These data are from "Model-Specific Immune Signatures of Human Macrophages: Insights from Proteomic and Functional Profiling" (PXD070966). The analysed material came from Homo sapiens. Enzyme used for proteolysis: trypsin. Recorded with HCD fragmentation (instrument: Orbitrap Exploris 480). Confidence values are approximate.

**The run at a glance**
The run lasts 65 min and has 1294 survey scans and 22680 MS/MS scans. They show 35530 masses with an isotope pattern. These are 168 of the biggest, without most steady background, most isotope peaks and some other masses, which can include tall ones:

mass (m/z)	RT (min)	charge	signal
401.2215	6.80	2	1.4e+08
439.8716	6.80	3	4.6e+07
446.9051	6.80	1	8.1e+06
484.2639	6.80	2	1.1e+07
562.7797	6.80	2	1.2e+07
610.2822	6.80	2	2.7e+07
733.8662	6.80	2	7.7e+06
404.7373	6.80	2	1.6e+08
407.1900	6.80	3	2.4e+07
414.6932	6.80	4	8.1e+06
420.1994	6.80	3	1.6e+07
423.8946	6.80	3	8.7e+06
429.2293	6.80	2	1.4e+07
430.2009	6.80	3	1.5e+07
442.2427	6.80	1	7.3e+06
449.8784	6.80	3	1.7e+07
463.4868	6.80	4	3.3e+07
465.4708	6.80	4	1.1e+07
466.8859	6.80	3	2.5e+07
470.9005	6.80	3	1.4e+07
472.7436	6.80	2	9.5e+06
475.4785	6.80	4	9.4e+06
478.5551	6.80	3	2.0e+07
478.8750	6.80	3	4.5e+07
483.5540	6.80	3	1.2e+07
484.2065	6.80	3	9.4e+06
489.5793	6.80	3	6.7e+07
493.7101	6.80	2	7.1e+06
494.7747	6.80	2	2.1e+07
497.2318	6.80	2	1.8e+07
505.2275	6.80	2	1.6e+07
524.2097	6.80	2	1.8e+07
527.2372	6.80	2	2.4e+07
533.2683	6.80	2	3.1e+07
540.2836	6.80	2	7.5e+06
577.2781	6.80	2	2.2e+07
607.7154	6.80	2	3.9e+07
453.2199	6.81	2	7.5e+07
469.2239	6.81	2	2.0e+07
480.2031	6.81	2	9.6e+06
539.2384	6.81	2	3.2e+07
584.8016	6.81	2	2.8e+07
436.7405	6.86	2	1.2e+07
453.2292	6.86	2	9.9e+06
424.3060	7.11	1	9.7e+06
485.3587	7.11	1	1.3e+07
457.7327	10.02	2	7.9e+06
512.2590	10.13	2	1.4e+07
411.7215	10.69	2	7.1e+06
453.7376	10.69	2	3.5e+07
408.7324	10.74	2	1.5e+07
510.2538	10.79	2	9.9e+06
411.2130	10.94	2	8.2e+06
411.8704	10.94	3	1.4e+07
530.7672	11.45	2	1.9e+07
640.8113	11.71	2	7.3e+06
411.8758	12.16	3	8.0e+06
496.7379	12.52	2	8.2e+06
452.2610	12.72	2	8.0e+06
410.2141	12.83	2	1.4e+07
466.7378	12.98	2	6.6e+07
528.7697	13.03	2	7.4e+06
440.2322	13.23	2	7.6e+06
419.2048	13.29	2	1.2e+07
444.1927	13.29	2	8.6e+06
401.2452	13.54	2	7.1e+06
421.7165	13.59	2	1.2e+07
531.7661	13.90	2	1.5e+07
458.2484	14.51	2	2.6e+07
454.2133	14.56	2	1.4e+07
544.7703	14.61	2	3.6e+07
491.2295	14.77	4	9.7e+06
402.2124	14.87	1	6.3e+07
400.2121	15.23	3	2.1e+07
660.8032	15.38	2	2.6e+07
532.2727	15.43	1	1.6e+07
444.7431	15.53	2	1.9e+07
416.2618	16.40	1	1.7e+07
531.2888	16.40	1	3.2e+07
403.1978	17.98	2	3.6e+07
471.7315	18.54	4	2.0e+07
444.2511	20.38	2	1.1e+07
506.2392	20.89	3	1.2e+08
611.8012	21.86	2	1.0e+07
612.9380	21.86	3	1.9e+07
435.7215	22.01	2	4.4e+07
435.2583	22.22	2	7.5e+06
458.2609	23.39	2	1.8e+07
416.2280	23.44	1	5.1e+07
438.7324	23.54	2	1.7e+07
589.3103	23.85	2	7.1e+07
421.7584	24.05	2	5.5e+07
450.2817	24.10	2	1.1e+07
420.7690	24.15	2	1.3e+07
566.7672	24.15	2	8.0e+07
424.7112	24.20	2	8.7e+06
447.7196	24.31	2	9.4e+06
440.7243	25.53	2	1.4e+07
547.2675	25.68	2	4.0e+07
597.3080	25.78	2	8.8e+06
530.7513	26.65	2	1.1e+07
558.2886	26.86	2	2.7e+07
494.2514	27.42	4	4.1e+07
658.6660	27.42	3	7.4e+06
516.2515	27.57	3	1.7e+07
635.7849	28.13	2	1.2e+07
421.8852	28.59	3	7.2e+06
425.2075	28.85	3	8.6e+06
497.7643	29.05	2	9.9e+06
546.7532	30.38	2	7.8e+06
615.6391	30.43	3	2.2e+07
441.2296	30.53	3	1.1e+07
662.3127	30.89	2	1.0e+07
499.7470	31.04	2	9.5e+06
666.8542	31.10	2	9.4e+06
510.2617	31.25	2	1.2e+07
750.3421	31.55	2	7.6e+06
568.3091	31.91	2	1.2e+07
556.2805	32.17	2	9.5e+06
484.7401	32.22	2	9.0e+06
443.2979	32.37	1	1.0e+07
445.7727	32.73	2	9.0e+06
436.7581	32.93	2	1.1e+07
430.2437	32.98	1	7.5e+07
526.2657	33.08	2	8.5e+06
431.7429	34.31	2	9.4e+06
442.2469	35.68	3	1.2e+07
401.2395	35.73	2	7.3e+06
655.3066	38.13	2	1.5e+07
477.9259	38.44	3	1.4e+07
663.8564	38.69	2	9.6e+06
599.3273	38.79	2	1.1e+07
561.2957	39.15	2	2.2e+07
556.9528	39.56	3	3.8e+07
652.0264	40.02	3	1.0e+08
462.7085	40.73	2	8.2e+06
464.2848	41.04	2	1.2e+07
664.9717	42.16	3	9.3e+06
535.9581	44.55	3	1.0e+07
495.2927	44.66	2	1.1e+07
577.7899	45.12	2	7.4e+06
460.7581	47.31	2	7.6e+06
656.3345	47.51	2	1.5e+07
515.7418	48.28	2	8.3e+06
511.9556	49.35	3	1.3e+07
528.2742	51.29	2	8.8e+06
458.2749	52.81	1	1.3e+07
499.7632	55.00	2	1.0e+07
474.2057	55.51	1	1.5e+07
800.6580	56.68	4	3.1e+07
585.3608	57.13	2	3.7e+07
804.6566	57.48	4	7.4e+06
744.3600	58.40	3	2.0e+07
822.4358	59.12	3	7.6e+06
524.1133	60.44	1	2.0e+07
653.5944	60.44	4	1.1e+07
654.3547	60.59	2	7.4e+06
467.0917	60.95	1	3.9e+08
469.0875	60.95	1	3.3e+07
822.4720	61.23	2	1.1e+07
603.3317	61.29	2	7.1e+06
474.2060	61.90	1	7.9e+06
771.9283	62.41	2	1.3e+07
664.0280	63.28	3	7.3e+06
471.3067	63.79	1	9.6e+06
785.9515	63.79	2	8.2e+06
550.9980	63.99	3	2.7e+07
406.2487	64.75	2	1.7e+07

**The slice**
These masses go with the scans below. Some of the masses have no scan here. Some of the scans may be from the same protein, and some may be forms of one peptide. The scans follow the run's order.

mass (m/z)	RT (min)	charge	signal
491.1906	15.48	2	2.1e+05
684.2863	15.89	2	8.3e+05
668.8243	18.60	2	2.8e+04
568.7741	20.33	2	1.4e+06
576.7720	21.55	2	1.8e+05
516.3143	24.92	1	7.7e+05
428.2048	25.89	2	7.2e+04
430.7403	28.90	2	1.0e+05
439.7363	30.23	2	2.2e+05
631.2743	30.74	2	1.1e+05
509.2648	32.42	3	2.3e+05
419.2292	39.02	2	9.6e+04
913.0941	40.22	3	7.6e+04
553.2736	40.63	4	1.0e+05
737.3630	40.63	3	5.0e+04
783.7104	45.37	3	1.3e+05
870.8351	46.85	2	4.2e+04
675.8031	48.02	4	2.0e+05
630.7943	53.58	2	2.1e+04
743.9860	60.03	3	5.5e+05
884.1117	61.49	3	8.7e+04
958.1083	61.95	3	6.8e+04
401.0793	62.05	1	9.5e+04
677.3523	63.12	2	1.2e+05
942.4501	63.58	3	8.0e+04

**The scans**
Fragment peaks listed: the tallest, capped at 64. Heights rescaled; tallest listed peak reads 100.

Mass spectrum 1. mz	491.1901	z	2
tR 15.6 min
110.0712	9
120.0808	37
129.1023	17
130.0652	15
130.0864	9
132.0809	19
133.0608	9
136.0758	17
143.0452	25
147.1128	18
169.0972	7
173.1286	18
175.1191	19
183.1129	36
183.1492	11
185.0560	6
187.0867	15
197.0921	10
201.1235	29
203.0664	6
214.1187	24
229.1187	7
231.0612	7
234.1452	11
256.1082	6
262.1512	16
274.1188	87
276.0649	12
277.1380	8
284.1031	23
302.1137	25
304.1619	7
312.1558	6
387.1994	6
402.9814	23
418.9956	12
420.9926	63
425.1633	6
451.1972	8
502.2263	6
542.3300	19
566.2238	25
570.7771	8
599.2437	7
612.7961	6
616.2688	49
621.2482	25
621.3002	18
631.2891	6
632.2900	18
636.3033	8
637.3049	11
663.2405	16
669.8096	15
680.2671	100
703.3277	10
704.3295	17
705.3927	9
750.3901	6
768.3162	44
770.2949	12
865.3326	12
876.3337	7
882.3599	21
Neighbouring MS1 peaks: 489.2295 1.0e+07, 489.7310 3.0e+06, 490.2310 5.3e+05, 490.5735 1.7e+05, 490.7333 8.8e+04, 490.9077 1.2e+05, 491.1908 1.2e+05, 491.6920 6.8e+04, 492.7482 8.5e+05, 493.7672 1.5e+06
Call: DWNDM(ox)ER, 99%
Identified fragments:
  680.2671 y5
  274.1188 a2
  616.2688 y5-CH4SO
  566.2238 y4
  302.1137 b2
  284.1031 b2-H2O
  175.1191 y1
  663.2405 y5-NH3
  451.1972 y3
  304.1619 y2
  425.1633 y6-NH3^2
  387.1994 y3-CH4SO
  502.2263 y4-CH4SO

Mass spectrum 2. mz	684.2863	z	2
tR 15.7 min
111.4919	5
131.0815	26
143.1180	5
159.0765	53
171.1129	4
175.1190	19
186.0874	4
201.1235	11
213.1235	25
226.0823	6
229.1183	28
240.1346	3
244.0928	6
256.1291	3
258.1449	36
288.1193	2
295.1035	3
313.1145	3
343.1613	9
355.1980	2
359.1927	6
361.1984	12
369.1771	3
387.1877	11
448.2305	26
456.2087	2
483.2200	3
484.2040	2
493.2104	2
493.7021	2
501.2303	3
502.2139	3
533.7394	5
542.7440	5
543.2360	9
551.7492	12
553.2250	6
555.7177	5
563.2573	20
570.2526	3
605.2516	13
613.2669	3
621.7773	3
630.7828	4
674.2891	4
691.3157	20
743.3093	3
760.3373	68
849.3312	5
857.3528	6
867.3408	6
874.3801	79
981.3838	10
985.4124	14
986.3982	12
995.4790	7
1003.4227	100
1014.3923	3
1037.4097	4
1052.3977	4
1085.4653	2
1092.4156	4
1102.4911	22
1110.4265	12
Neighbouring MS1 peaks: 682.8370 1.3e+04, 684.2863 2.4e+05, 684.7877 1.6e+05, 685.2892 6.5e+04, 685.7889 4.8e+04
Call: unidentified

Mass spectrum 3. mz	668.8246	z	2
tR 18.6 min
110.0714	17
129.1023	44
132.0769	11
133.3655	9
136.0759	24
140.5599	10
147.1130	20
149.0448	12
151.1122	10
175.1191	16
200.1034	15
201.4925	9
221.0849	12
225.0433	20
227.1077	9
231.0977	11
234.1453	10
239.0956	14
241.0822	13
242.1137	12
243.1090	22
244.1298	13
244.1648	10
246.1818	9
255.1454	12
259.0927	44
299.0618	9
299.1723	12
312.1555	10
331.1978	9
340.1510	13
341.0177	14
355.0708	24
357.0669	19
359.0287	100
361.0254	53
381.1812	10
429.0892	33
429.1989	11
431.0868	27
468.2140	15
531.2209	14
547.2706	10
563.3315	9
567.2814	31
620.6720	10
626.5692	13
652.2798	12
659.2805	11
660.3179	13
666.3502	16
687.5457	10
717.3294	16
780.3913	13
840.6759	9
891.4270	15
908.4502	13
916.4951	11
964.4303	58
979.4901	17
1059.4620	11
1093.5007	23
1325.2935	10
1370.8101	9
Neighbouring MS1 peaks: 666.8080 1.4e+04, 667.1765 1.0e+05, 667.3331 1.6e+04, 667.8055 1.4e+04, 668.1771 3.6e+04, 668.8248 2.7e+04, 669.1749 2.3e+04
Call: EEVAQNVVSM(ox)SK, 99%
Identified fragments:
  129.1023 y1-H2O
  259.0927 b2
  567.2814 y5
  147.1130 y1
  979.4901 y9
  666.3502 y6
  468.2140 y4
  891.4270 y8-NH3
  660.3179 precursor-NH3^2
  908.4502 y8
  241.0822 b2-H2O
  340.1510 b3-H2O
  780.3913 y7
  299.1723 int(VAQ)
  429.1989 b4
  231.0977 a2
  234.1453 y2
  381.1812 y3

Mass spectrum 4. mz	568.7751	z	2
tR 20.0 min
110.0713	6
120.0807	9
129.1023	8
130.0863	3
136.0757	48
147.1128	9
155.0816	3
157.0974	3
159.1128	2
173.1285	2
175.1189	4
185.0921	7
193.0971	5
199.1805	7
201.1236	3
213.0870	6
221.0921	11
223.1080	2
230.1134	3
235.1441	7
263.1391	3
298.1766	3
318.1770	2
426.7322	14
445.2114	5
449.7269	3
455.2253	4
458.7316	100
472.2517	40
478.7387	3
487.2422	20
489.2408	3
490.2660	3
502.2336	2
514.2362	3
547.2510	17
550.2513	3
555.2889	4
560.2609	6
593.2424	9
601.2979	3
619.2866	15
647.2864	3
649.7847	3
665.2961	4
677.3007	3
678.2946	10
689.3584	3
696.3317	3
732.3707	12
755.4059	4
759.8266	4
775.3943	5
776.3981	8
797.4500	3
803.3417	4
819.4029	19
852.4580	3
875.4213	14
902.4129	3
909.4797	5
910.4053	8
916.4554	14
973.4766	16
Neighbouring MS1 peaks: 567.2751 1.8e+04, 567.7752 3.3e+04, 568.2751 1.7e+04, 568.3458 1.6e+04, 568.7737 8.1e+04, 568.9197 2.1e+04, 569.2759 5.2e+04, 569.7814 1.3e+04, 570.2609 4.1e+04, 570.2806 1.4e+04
Call: YGPSLM(ox)PGGNK, 99%
Identified fragments:
  458.7316 y9^2
  136.0757 immonium Y
  472.2517 y5
  487.2422 y10^2
  819.4029 y8
  973.4766 y10
  619.2866 y6
  916.4554 y9
  426.7322 y9-CH4SO^2
  732.3707 y7
  221.0921 b2
  147.1128 y1
  129.1023 y1-H2O
  185.0921 int(PS)
  560.2609 precursor-NH3^2
  445.2114 int(PSLM(ox))
  193.0971 a2
  909.4797 y10-CH4SO
  665.2961 b6
  555.2889 y6-CH4SO
  755.4059 y8-CH4SO
  455.2253 y5-NH3
  601.2979 b6-CH4SO
  201.1236 int(SL)
  449.7269 y9-H2O^2
  155.0816 int(GP)
  852.4580 y9-CH4SO
  298.1766 int(PSL)
  157.0974 int(PS-CO)
  647.2864 b6-H2O
  130.0863 y1-NH3
  173.1285 int(SL-CO)
  318.1770 y3

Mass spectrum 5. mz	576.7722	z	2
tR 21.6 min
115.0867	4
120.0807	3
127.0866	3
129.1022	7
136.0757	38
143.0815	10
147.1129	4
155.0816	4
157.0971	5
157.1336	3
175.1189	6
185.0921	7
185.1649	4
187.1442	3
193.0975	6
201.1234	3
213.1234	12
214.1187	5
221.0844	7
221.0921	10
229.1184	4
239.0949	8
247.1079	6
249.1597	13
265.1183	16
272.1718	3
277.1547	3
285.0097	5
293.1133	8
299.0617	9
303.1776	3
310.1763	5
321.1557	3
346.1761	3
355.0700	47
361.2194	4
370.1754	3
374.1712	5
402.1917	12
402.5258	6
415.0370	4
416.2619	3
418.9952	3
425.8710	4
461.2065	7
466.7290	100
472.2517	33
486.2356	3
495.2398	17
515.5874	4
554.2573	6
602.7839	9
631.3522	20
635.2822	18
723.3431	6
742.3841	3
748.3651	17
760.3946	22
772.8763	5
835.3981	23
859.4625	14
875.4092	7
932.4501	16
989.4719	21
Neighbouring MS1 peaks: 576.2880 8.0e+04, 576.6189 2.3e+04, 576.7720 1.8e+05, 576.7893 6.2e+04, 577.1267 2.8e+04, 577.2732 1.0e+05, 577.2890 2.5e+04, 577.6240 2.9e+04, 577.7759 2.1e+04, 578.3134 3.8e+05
Relative to scan 4, this peptide measures about 15.99 Da heavier. Shared peaks include scan 4's b2, y1 and y5. Moved by the same mass, divided by the ion's charge: that scan's y6 to 635.2822, y7 to 748.3651, y8 to 835.3981, y9 to 932.4501, y9^2 to 466.7290.
Call: YGPSLM(diox)PGGNK, 90%
Identified fragments:
  466.7290 y9^2
  136.0757 immonium Y
  472.2517 y5
  835.3981 y8
  989.4719 y10
  635.2822 y6
  495.2398 y10^2
  748.3651 y7
  932.4501 y9
  221.0921 b2
  129.1022 y1-H2O
  185.0921 int(PS)
  461.2065 int(PSLM(diox))
  193.0975 a2
  157.0971 int(PS-CO)
  155.0816 int(GP)
  147.1129 y1
  486.2356 y10-H2O^2
  127.0866 int(GP-CO)
  201.1234 int(SL)

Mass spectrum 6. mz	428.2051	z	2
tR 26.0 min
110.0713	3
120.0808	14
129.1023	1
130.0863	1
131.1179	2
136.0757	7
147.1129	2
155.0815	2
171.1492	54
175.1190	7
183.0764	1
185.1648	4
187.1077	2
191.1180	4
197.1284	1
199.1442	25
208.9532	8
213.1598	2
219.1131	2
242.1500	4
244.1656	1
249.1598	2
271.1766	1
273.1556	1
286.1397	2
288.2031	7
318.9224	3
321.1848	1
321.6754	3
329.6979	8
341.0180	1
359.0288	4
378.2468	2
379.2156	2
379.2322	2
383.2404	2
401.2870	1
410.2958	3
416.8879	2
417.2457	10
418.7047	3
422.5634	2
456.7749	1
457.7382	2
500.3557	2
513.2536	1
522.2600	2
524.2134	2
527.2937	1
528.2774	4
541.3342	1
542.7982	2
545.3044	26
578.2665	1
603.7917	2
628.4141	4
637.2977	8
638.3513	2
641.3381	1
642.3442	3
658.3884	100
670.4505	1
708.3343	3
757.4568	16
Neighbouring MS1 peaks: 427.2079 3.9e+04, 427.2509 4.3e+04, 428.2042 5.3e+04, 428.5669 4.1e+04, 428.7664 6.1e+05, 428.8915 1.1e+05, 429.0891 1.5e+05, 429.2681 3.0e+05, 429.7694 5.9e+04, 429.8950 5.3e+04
Call: FALDM(diox)AR, 40% / none of these, 60%
Identified fragments:
  120.0808 immonium F
  637.2977 y5
  175.1190 y1
  191.1180 a2
  708.3343 y6
  524.2134 y4
  219.1131 b2

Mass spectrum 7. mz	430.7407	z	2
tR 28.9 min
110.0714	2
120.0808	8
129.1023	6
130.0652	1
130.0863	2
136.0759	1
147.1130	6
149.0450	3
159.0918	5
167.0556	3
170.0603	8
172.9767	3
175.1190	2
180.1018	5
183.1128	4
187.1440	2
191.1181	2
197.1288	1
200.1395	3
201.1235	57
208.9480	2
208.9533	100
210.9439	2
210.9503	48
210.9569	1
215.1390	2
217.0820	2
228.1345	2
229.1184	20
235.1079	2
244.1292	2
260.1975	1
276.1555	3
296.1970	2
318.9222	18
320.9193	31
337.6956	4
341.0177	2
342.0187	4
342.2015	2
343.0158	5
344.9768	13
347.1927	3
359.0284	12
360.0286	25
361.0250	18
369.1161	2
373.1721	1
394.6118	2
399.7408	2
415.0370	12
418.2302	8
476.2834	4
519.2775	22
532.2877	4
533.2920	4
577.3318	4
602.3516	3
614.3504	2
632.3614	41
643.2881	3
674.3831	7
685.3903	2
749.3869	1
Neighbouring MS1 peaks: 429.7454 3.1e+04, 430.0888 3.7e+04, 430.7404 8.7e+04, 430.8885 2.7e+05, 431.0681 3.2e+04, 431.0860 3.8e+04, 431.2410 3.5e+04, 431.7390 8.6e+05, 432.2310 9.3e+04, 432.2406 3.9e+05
Call: DLLTAAEK, 99%
Identified fragments:
  201.1235 a2
  632.3614 y6
  519.2775 y5
  229.1184 b2
  418.2302 y4
  129.1023 y1-H2O
  147.1130 y1
  347.1927 y3
  276.1555 y2
  614.3504 y6-H2O
  130.0863 y1-NH3
  244.1292 int(TAA)
  342.2015 b3
  373.1721 int(TAAE)

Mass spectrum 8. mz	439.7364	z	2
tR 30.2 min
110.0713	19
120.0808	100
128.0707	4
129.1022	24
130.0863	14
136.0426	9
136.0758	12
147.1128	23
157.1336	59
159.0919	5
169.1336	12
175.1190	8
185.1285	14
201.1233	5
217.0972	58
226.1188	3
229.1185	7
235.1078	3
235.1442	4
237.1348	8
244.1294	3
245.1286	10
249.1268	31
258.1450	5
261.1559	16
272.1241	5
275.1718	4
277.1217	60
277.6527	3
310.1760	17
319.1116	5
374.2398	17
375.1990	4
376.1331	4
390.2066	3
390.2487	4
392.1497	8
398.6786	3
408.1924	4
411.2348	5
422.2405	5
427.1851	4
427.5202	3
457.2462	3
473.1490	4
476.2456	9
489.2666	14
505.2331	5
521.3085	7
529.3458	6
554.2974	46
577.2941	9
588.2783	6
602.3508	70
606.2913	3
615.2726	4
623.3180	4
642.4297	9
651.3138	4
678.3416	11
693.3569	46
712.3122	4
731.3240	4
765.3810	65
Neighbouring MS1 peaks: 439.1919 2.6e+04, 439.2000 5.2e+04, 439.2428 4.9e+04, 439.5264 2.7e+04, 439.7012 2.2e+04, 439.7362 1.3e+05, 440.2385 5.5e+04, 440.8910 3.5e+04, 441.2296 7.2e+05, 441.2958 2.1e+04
Call: LM(diox)LDLNK, 90%
Identified fragments:
  602.3508 y5
  765.3810 y6
  277.1217 b2
  249.1268 a2
  129.1022 y1-H2O
  147.1128 y1
  374.2398 y3
  261.1559 y2
  489.2666 y4
  130.0863 y1-NH3
  392.1497 int(M(diox)LD)
  505.2331 b4
  390.2066 b3
  244.1294 y2-NH3

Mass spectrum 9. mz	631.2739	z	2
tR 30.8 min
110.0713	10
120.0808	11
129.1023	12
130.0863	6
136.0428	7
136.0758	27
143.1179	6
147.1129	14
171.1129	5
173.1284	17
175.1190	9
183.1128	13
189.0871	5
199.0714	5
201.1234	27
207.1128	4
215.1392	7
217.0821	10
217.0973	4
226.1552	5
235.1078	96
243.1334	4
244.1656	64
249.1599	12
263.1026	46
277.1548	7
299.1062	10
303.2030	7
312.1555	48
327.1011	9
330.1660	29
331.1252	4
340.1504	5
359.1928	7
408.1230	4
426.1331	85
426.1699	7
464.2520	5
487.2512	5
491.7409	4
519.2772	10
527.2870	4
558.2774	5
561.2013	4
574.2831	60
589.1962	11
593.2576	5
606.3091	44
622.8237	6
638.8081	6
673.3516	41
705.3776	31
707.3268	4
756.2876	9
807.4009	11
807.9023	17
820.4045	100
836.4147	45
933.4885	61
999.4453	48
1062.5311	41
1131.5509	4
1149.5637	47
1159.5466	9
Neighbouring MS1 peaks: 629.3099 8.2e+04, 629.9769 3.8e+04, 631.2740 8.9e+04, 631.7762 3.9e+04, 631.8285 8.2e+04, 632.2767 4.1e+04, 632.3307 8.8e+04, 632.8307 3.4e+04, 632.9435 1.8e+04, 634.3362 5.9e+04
Call: DFM(diox)YVSQDPK, 90%
Identified fragments:
  235.1078 a2
  426.1331 b3
  244.1656 y2
  574.2831 y5
  999.4453 y8
  263.1026 b2
  836.4147 y7
  673.3516 y6
  136.0758 immonium Y
  147.1129 y1
  129.1023 y1-H2O
  589.1962 b4
  120.0808 immonium F
  299.1062 int(M(diox)Y-CO)
  327.1011 int(M(diox)Y)
  359.1928 y3
  426.1699 int(M(diox)YV)
  130.0863 y1-NH3
  487.2512 y4
  226.1552 y2-H2O
  331.1252 int(SQD)
  408.1230 b3-H2O
  561.2013 a4

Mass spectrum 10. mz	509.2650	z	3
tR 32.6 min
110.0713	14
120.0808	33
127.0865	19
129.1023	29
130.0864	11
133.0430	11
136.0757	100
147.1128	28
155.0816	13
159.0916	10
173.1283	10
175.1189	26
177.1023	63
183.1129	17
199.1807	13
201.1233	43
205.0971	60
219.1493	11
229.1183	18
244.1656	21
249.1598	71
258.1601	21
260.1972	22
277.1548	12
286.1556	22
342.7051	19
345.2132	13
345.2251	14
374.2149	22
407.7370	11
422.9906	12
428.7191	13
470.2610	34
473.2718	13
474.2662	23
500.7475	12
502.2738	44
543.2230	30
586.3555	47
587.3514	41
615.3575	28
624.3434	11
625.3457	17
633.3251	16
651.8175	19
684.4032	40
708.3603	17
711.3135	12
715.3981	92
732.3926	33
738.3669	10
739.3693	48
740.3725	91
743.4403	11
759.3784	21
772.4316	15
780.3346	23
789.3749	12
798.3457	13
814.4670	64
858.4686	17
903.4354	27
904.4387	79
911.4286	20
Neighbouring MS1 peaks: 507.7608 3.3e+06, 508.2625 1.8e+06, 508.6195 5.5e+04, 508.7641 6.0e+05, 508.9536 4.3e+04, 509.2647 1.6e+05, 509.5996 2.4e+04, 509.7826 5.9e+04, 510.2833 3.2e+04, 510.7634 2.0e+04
Call: H(ox)EM(ox)LPASLIQAQR, 35% / none of these, 65%
Identified fragments:
  502.2738 y4
  543.2230 b4
  615.3575 y5
  175.1189 y1
  780.3346 b7-H2O
  374.2149 y3
  911.4286 b8
  110.0713 immonium H
  798.3457 b7
  711.3135 b6

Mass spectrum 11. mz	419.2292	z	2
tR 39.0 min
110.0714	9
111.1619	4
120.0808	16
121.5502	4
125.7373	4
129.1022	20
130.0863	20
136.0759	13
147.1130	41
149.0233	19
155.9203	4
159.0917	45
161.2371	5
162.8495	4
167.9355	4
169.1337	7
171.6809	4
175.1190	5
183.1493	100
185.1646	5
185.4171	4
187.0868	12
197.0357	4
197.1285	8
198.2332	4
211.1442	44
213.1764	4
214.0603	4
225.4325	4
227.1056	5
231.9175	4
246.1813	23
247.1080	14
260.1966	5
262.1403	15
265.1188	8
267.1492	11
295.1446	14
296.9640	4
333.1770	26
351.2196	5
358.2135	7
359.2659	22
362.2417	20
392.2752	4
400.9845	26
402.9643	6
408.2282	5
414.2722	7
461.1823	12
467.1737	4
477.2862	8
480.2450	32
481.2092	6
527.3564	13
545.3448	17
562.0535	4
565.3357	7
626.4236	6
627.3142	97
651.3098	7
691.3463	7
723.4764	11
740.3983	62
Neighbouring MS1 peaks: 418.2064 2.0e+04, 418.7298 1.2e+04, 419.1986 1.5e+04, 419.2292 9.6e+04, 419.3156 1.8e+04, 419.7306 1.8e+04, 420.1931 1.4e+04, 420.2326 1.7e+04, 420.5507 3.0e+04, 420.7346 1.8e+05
Call: PLFFADK, 99%
Identified fragments:
  183.1493 a2
  627.3142 y5
  740.3983 y6
  211.1442 b2
  147.1130 y1
  480.2450 y4
  333.1770 y3
  130.0863 y1-NH3
  129.1022 y1-H2O
  120.0808 immonium F
  262.1403 y2
  295.1446 int(FF)
  267.1492 int(FF-CO)
  358.2135 b3
  691.3463 b6
  481.2092 int(FFAD)
  408.2282 int(LFF)

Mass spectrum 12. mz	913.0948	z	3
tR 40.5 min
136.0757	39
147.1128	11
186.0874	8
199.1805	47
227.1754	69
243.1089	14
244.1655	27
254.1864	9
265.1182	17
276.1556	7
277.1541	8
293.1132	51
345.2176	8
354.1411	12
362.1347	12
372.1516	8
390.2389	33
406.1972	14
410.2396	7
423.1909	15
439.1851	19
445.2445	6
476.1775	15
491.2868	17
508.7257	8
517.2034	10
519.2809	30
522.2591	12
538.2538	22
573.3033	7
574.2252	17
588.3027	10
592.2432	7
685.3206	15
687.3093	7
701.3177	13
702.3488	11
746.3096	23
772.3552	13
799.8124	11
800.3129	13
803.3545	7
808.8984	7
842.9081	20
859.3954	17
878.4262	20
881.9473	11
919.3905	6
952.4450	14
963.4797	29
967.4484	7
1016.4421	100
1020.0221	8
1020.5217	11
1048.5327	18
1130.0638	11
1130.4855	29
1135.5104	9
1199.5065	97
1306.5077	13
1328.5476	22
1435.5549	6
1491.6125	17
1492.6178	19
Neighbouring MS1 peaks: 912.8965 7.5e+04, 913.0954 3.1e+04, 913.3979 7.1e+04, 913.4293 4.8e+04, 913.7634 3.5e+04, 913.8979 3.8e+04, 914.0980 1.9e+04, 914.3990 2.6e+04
Call: unidentified

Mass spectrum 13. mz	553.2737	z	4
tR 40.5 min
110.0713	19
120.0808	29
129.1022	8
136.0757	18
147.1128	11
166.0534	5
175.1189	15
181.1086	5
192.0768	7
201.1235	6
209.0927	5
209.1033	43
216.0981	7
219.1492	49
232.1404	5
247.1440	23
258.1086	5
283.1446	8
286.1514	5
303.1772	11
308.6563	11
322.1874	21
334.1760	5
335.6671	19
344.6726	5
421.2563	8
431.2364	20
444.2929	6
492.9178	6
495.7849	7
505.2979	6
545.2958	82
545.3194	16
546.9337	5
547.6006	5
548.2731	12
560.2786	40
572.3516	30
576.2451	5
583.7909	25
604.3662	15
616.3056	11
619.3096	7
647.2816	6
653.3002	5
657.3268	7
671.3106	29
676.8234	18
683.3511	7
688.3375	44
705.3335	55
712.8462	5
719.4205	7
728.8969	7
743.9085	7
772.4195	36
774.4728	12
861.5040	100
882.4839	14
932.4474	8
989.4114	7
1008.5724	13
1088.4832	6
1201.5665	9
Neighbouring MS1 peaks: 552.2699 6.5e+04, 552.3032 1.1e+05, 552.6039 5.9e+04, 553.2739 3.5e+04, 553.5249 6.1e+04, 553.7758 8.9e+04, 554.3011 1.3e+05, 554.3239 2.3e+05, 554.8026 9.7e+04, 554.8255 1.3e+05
Call: AHIVFDFHQAADGIQEQQR, 99%
Identified fragments:
  705.3335 b13^2
  219.1492 int(VF-CO)
  688.3375 y5
  209.1033 b2
  560.2786 y4
  120.0808 immonium F
  671.3106 y5-NH3
  583.7909 b10^2
  247.1440 int(VF)
  322.1874 b3
  431.2364 y3
  335.6671 y5-H2O^2
  110.0713 immonium H
  676.8234 b12^2
  175.1189 y1
  548.2731 b9^2
  303.1772 y2
  421.2563 b4
  619.3096 b11^2
  683.3511 b6
  344.6726 y5^2
  286.1514 y2-NH3
  181.1086 a2
  258.1086 int(QE)

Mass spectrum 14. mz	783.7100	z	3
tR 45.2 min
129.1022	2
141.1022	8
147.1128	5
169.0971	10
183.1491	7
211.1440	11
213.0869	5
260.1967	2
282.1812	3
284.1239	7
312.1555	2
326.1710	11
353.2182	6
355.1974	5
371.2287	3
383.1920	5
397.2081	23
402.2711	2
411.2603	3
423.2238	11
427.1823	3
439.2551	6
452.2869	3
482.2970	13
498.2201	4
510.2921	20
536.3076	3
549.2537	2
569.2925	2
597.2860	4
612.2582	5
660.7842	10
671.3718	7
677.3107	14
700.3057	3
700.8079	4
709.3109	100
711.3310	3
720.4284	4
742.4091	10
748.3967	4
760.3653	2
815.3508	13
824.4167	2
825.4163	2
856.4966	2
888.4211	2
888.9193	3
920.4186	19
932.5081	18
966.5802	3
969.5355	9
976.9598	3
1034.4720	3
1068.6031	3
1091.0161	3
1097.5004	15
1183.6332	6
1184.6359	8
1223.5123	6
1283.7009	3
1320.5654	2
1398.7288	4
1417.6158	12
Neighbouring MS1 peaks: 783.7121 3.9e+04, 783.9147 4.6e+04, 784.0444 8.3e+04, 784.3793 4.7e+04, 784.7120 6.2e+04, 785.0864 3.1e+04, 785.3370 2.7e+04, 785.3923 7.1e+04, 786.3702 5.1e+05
Call: APLDIPIPDPPPKDDEM(ox)ETDK, 90%
Identified fragments:
  709.3109 y12^2
  397.2081 b4
  510.2921 b5
  920.4186 y16^2
  932.5081 b9
  677.3107 y12-CH4SO^2
  482.2970 a5
  815.3508 y14^2
  1417.6158 y12
  211.1440 int(PL)
  423.2238 int(PIPD)
  326.1710 int(PLD)
  169.0971 b2
  660.7842 y11^2
  141.1022 a2
  183.1491 int(PL-CO)
  439.2551 int(PLDI)
  1223.5123 y10
  147.1128 y1
  213.0869 int(PD)
  612.2582 y10^2
  720.4284 b7
  700.8079 y12-H2O^2 M+1
  282.1812 b3
  888.9193 y16-CH4SO^2 M+1
  976.9598 y17^2
  1091.0161 y19^2
  700.3057 y12-H2O^2
  1034.4720 y18^2
  536.3076 int(PLDIP)
  129.1022 y1-H2O
  1320.5654 y11
  888.4211 y16-CH4SO^2
Apparently also in the isolation window: APDVDVNIAGPDAALK, 2+, precursor 783.41. Ions: y2 260.1967, b3 284.1239, b4 383.1920, y4 402.2711, b5 498.2201, b6 597.2860, y7 671.3718, b7 711.3310, y8 742.4091, b8 824.4167, y10 969.5355, y11 1068.6031, y12 1183.6332

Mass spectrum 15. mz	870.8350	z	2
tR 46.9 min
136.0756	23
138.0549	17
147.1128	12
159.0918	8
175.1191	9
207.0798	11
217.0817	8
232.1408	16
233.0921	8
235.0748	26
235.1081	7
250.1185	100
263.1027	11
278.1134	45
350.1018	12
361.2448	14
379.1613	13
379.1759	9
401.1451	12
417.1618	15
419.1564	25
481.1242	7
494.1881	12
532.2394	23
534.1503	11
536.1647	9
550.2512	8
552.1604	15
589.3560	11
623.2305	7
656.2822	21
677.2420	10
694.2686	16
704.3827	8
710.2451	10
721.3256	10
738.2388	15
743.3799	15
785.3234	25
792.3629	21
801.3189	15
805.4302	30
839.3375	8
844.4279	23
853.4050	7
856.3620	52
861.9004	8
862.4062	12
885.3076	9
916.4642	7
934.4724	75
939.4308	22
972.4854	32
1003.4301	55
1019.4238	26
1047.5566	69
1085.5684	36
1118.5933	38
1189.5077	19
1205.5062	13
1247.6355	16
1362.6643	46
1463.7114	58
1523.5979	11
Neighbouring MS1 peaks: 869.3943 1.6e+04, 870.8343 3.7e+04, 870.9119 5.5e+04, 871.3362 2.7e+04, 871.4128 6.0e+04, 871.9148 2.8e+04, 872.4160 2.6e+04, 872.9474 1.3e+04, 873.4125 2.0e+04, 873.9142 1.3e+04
Call: AM(diox)DSDWFAENYM(ox)GR, 85% / none of these, 15%
Identified fragments:
  1003.4301 y8
  856.3620 y7
  235.0748 b2
  785.3234 y6
  136.0756 immonium Y
  939.4308 y8-CH4SO
  792.3629 y7-CH4SO
  656.2822 y5
  1189.5077 y9
  232.1408 y2
  552.1604 b5
  738.2388 b6
  350.1018 b3
  207.0798 a2
  534.1503 b5-H2O
  721.3256 y6-CH4SO
  710.2451 a6
  175.1191 y1
  379.1759 y3
  885.3076 b7
  839.3375 y7-NH3
  159.0918 immonium W
  481.1242 int(M(diox)DSD)

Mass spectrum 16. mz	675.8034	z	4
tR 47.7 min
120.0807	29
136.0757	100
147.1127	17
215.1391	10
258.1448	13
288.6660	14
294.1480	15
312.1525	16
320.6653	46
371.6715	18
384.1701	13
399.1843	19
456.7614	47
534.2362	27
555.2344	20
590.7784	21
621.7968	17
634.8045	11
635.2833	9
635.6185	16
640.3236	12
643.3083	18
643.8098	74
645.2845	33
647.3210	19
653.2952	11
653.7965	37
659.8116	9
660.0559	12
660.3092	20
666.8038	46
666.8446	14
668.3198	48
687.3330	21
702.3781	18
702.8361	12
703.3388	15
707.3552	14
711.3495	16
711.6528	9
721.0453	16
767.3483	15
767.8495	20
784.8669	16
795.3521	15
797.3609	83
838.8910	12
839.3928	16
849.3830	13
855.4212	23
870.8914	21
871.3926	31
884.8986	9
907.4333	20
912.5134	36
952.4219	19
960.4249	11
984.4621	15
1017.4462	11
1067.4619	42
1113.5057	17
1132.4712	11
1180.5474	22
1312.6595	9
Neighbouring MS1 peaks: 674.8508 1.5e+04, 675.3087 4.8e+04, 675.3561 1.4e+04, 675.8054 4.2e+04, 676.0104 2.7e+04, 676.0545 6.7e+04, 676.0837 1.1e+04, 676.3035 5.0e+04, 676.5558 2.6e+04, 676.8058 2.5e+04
Call: MVHNGIEYGDM(diox)QLIC(cam)EAYHLM(ox)K, 30% / none of these, 70%
Identified fragments:
  136.0757 immonium Y
  1067.4619 y8
  534.2362 y8^2
  1180.5474 y9
  590.7784 y9^2
  907.4333 y7
  647.3210 y10^2
  147.1127 y1
  711.3495 y11^2
  294.1480 y2
  703.3388 y11-NH3^2 M+1
  707.3552 y5
  702.8361 y11-NH3^2
  960.4249 y15^2

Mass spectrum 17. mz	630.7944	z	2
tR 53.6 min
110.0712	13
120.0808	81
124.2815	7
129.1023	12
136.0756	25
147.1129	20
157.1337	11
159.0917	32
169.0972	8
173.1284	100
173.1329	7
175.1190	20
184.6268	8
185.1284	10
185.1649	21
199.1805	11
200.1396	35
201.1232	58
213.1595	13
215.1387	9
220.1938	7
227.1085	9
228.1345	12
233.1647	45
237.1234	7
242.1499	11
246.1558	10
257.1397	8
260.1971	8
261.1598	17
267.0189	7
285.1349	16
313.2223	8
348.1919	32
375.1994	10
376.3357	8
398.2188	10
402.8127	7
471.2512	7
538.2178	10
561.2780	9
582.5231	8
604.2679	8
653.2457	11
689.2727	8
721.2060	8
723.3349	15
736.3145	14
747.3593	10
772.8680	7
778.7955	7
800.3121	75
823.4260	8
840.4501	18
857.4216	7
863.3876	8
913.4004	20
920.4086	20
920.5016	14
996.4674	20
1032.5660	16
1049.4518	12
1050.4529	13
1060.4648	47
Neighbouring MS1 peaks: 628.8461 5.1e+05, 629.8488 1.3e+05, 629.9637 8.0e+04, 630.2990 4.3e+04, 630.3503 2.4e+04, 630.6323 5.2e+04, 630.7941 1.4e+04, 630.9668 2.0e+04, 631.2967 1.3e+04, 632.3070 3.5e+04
Call: SIFIFDEM(ox)DK, 98%
Identified fragments:
  173.1284 a2
  120.0808 immonium F
  800.3121 y6
  201.1232 b2
  1060.4648 y8
  233.1647 int(IF-CO)
  348.1919 b3
  913.4004 y7
  996.4674 y8-CH4SO
  147.1129 y1
  261.1598 int(IF)
  736.3145 y6-CH4SO
  129.1023 y1-H2O
  653.2457 y5
  538.2178 y4

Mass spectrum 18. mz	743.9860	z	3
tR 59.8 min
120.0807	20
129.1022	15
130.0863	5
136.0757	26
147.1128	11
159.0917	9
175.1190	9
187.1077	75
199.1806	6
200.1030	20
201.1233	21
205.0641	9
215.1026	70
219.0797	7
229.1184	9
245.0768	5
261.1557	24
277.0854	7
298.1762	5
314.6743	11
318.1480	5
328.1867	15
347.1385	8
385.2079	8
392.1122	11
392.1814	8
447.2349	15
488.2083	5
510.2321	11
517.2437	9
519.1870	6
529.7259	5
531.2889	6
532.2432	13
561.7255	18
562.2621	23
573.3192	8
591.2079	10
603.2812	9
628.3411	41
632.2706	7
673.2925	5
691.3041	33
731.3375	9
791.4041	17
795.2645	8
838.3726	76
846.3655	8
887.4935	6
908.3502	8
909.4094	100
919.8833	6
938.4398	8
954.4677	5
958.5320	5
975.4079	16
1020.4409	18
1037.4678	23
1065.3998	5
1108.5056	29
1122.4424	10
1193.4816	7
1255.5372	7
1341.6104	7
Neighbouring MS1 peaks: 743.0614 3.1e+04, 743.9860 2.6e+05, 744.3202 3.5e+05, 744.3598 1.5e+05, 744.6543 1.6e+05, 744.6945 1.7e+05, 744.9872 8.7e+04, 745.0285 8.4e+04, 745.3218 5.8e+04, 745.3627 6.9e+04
Call: DVLGM(ox)AQDEM(ox)AQAFEDWNK, 99%
Identified fragments:
  909.4094 y7
  838.3726 y6
  187.1077 a2
  215.1026 b2
  691.3041 y5
  1108.5056 y9
  261.1557 y2
  1037.4678 y8
  562.2621 y4
  200.1030 int(AQ)
  120.0807 immonium F
  1020.4409 y8-NH3
  975.4079 b9
  328.1867 b3
  447.2349 y3
  129.1022 y1-H2O
  532.2432 b5
  392.1122 int(DEM(ox))
  510.2321 y8-H2O^2
  147.1128 y1
  1122.4424 b10
  159.0917 immonium W
  603.2812 b6
  731.3375 b7
  205.0641 int(GM(ox))
  347.1385 int(M(ox)AQ)
  846.3655 b8
  385.2079 b4
  219.0797 int(M(ox)A)
  1193.4816 b11
  1255.5372 y10
  277.0854 int(EM(ox))
  673.2925 y5-H2O
  130.0863 y1-NH3
  318.1480 int(LGM(ox))
  245.0768 int(DE)
Apparently also in the isolation window: DLYANTVLSGGTTM(ox)YPGIADR, 3+, precursor 744.36. Ions: y1 175.1190, b2 229.1184, b3 392.1814, y5 531.2889, y6 628.3411, y7 791.4041, y8 938.4398, y13 1341.6104

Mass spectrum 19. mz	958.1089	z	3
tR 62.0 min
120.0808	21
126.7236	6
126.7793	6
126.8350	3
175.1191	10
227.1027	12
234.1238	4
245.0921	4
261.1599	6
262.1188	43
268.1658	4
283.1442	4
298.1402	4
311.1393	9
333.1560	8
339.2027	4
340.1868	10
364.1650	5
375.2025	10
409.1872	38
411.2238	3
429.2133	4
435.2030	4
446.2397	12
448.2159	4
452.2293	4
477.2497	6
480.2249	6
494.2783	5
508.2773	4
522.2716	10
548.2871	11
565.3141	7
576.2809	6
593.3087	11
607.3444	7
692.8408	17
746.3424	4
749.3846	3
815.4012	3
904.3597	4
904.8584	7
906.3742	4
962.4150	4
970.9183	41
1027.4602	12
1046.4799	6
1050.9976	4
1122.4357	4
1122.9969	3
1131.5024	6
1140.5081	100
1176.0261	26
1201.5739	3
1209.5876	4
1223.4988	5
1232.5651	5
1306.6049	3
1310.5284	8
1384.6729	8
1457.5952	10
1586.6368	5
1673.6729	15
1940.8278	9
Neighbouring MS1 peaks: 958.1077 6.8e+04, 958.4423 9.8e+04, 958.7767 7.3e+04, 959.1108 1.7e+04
Call: FNFLAPELPAVSEFSTSETM(diox)GHSADR, 90%
Identified fragments:
  1140.5081 y21^2
  262.1188 b2
  970.9183 y18^2
  409.1872 b3
  1176.0261 y22^2
  120.0808 immonium F
  1673.6729 y15
  446.2397 int(NFLA)
  227.1027 int(PE)
  1027.4602 y19^2
  593.3087 b5
  340.1868 int(PEL)
  175.1191 y1
  522.2716 b4
  375.2025 int(NFL)
  1457.5952 y13
  1940.8278 y18
  1310.5284 y12
  607.3444 int(PELPAV)
  565.3141 a5
  1131.5024 y21-H2O^2
  576.2809 b5-NH3
  261.1599 int(FL)
  494.2783 a4
  1586.6368 y14
  1232.5651 y23^2
  1223.4988 y11
  268.1658 int(PAV)
  906.3742 y8
  448.2159 y4
  508.2773 int(PELPA)
  245.0921 b2-NH3
  298.1402 int(APE)
  234.1238 a2
  411.2238 int(LAPE)

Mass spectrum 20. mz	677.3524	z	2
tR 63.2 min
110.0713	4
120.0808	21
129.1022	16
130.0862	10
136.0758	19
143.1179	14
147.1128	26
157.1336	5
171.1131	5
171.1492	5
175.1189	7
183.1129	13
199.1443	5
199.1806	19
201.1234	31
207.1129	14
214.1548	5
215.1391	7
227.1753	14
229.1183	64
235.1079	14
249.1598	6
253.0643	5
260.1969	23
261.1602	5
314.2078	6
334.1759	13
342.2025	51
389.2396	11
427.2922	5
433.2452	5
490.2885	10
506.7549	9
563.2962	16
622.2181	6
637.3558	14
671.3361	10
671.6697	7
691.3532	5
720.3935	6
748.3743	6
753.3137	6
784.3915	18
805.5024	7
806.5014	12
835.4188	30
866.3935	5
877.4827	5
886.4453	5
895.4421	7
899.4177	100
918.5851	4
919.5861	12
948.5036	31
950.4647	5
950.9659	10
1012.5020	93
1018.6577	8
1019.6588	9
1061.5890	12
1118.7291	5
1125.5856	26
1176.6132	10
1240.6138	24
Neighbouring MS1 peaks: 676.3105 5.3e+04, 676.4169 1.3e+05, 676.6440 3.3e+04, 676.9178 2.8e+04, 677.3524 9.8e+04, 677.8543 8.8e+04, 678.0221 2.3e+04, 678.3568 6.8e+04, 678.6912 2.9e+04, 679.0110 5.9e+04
Call: LDILDM(ox)FTEIK, 99%
Identified fragments:
  899.4177 y7
  1012.5020 y8
  229.1183 b2
  342.2025 b3
  948.5036 y8-CH4SO
  201.1234 a2
  835.4188 y7-CH4SO
  147.1128 y1
  1125.5856 y9
  1240.6138 y10
  260.1969 y2
  120.0808 immonium F
  199.1806 int(IL-CO)
  784.3915 y6
  129.1022 y1-H2O
  563.2962 y9^2
  227.1753 int(IL)
  637.3558 y5
  1061.5890 y9-CH4SO
  389.2396 y3
  1176.6132 y10-CH4SO
  130.0862 y1-NH3
  490.2885 y4
  506.7549 y8^2
  720.3935 y6-CH4SO
  314.2078 a3

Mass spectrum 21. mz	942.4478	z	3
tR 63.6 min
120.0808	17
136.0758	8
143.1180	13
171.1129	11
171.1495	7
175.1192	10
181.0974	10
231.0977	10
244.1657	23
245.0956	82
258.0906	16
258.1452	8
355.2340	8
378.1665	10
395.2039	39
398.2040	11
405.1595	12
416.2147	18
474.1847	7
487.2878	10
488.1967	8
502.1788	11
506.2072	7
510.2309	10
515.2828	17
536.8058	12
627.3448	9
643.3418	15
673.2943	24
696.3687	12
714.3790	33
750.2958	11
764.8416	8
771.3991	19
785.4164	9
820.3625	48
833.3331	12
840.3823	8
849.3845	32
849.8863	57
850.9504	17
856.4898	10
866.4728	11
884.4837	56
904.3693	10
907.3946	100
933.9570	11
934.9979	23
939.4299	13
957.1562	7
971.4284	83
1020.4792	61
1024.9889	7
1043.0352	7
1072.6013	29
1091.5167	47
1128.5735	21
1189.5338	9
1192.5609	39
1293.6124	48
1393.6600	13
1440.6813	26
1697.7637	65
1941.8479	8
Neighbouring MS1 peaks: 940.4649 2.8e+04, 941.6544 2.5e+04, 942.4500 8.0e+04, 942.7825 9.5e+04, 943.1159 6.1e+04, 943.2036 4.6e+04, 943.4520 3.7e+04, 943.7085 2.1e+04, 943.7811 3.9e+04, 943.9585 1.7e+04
Call: AVSTGVQAGIPM(ox)PC(cam)FTTALSFYDGYR, 99%
Identified fragments:
  907.3946 y7
  971.4284 y16^2
  245.0956 int(PM(ox))
  1697.7637 y14
  1020.4792 y8
  849.8863 y14^2 M+1
  884.4837 b10
  1293.6124 y11
  820.3625 y6
  1091.5167 y9
  1192.5609 y10
  395.2039 y3
  714.3790 b8
  849.3845 y14^2
  1440.6813 y12
  673.2943 y5
  1128.5735 b12
  771.3991 b9
  416.2147 b5
  515.2828 b6
  120.0808 immonium F
  258.0906 int(PC(cam))
  643.3418 b7
  939.4299 y16-CH4SO^2
  143.1180 a2
  696.3687 b8-H2O
  405.1595 int(PC(cam)F)
  398.2040 b5-H2O
  866.4728 b10-H2O
  750.2958 int(PM(ox)PC(cam)FT)
  171.1129 b2
  502.1788 int(PM(ox)PC(cam))
  510.2309 y4
  175.1192 y1
  487.2878 a6
  856.4898 a10
  136.0758 immonium Y
  1941.8479 y16
  258.1452 b3
  840.3823 y14-H2O^2
  506.2072 int(PC(cam)FT)

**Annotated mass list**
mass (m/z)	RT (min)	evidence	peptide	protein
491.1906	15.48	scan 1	DWNDM(ox)ER	ACTR1A (or a close relative)
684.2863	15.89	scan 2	no label	-
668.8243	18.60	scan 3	EEVAQNVVSM(ox)SK	NMI
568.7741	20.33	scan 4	YGPSLM(ox)PGGNK	PGD
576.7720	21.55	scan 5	YGPSLM(diox)PGGNK	PGD
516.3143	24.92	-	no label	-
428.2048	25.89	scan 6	FALDM(diox)AR (only a guess)	ILK, if the peptide is right
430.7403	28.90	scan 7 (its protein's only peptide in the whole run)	DLLTAAEK	KMO (rests on one peptide)
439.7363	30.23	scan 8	LM(diox)LDLNK	HADHB
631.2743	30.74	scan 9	DFM(diox)YVSQDPK	HADHB
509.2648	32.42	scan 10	H(ox)EM(ox)LPASLIQAQR (only a guess)	PGD, if the peptide is right
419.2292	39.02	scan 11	PLFFADK	ANXA6
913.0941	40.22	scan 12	no label	-
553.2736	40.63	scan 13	AHIVFDFHQAADGIQEQQR	ADSS2
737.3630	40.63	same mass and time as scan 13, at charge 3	AHIVFDFHQAADGIQEQQR	ADSS2
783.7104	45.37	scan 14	APLDIPIPDPPPKDDEM(ox)ETDK	PSME2
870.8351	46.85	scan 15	AM(diox)DSDWFAENYM(ox)GR	HADHB
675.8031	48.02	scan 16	MVHNGIEYGDM(diox)QLIC(cam)EAYHLM(ox)K (only a guess)	PGD, if the peptide is right
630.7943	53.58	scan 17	SIFIFDEM(ox)DK	TOR1A (or a close relative)
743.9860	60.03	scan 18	DVLGM(ox)AQDEM(ox)AQAFEDWNK	PGD
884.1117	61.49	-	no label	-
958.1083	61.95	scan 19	FNFLAPELPAVSEFSTSETM(diox)GHSADR	HADHB
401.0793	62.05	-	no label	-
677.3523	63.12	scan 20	LDILDM(ox)FTEIK	ADSS2
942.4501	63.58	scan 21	AVSTGVQAGIPM(ox)PC(cam)FTTALSFYDGYR	PGD

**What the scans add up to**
- Scans 4, 5, 18 and 21: 3 peptides of 6-phosphogluconate dehydrogenase, decarboxylating (PGD, P52209). These scans cover residues 137-147, 207-225 and 409-434 of its 483 residues. Scans 10 and 16 may belong here too.
- Scans 8, 9, 15 and 19: 4 peptides of Trifunctional enzyme subunit beta, mitochondrial (HADHB, P55084). These scans cover residues 182-188, 204-229, 339-348 and 392-405 of its 474 residues.
- Scans 13 and 20: 2 peptides of Adenylosuccinate synthetase isozyme 2 (ADSS2, P30520). These scans cover residues 133-151 and 363-373 of its 456 residues.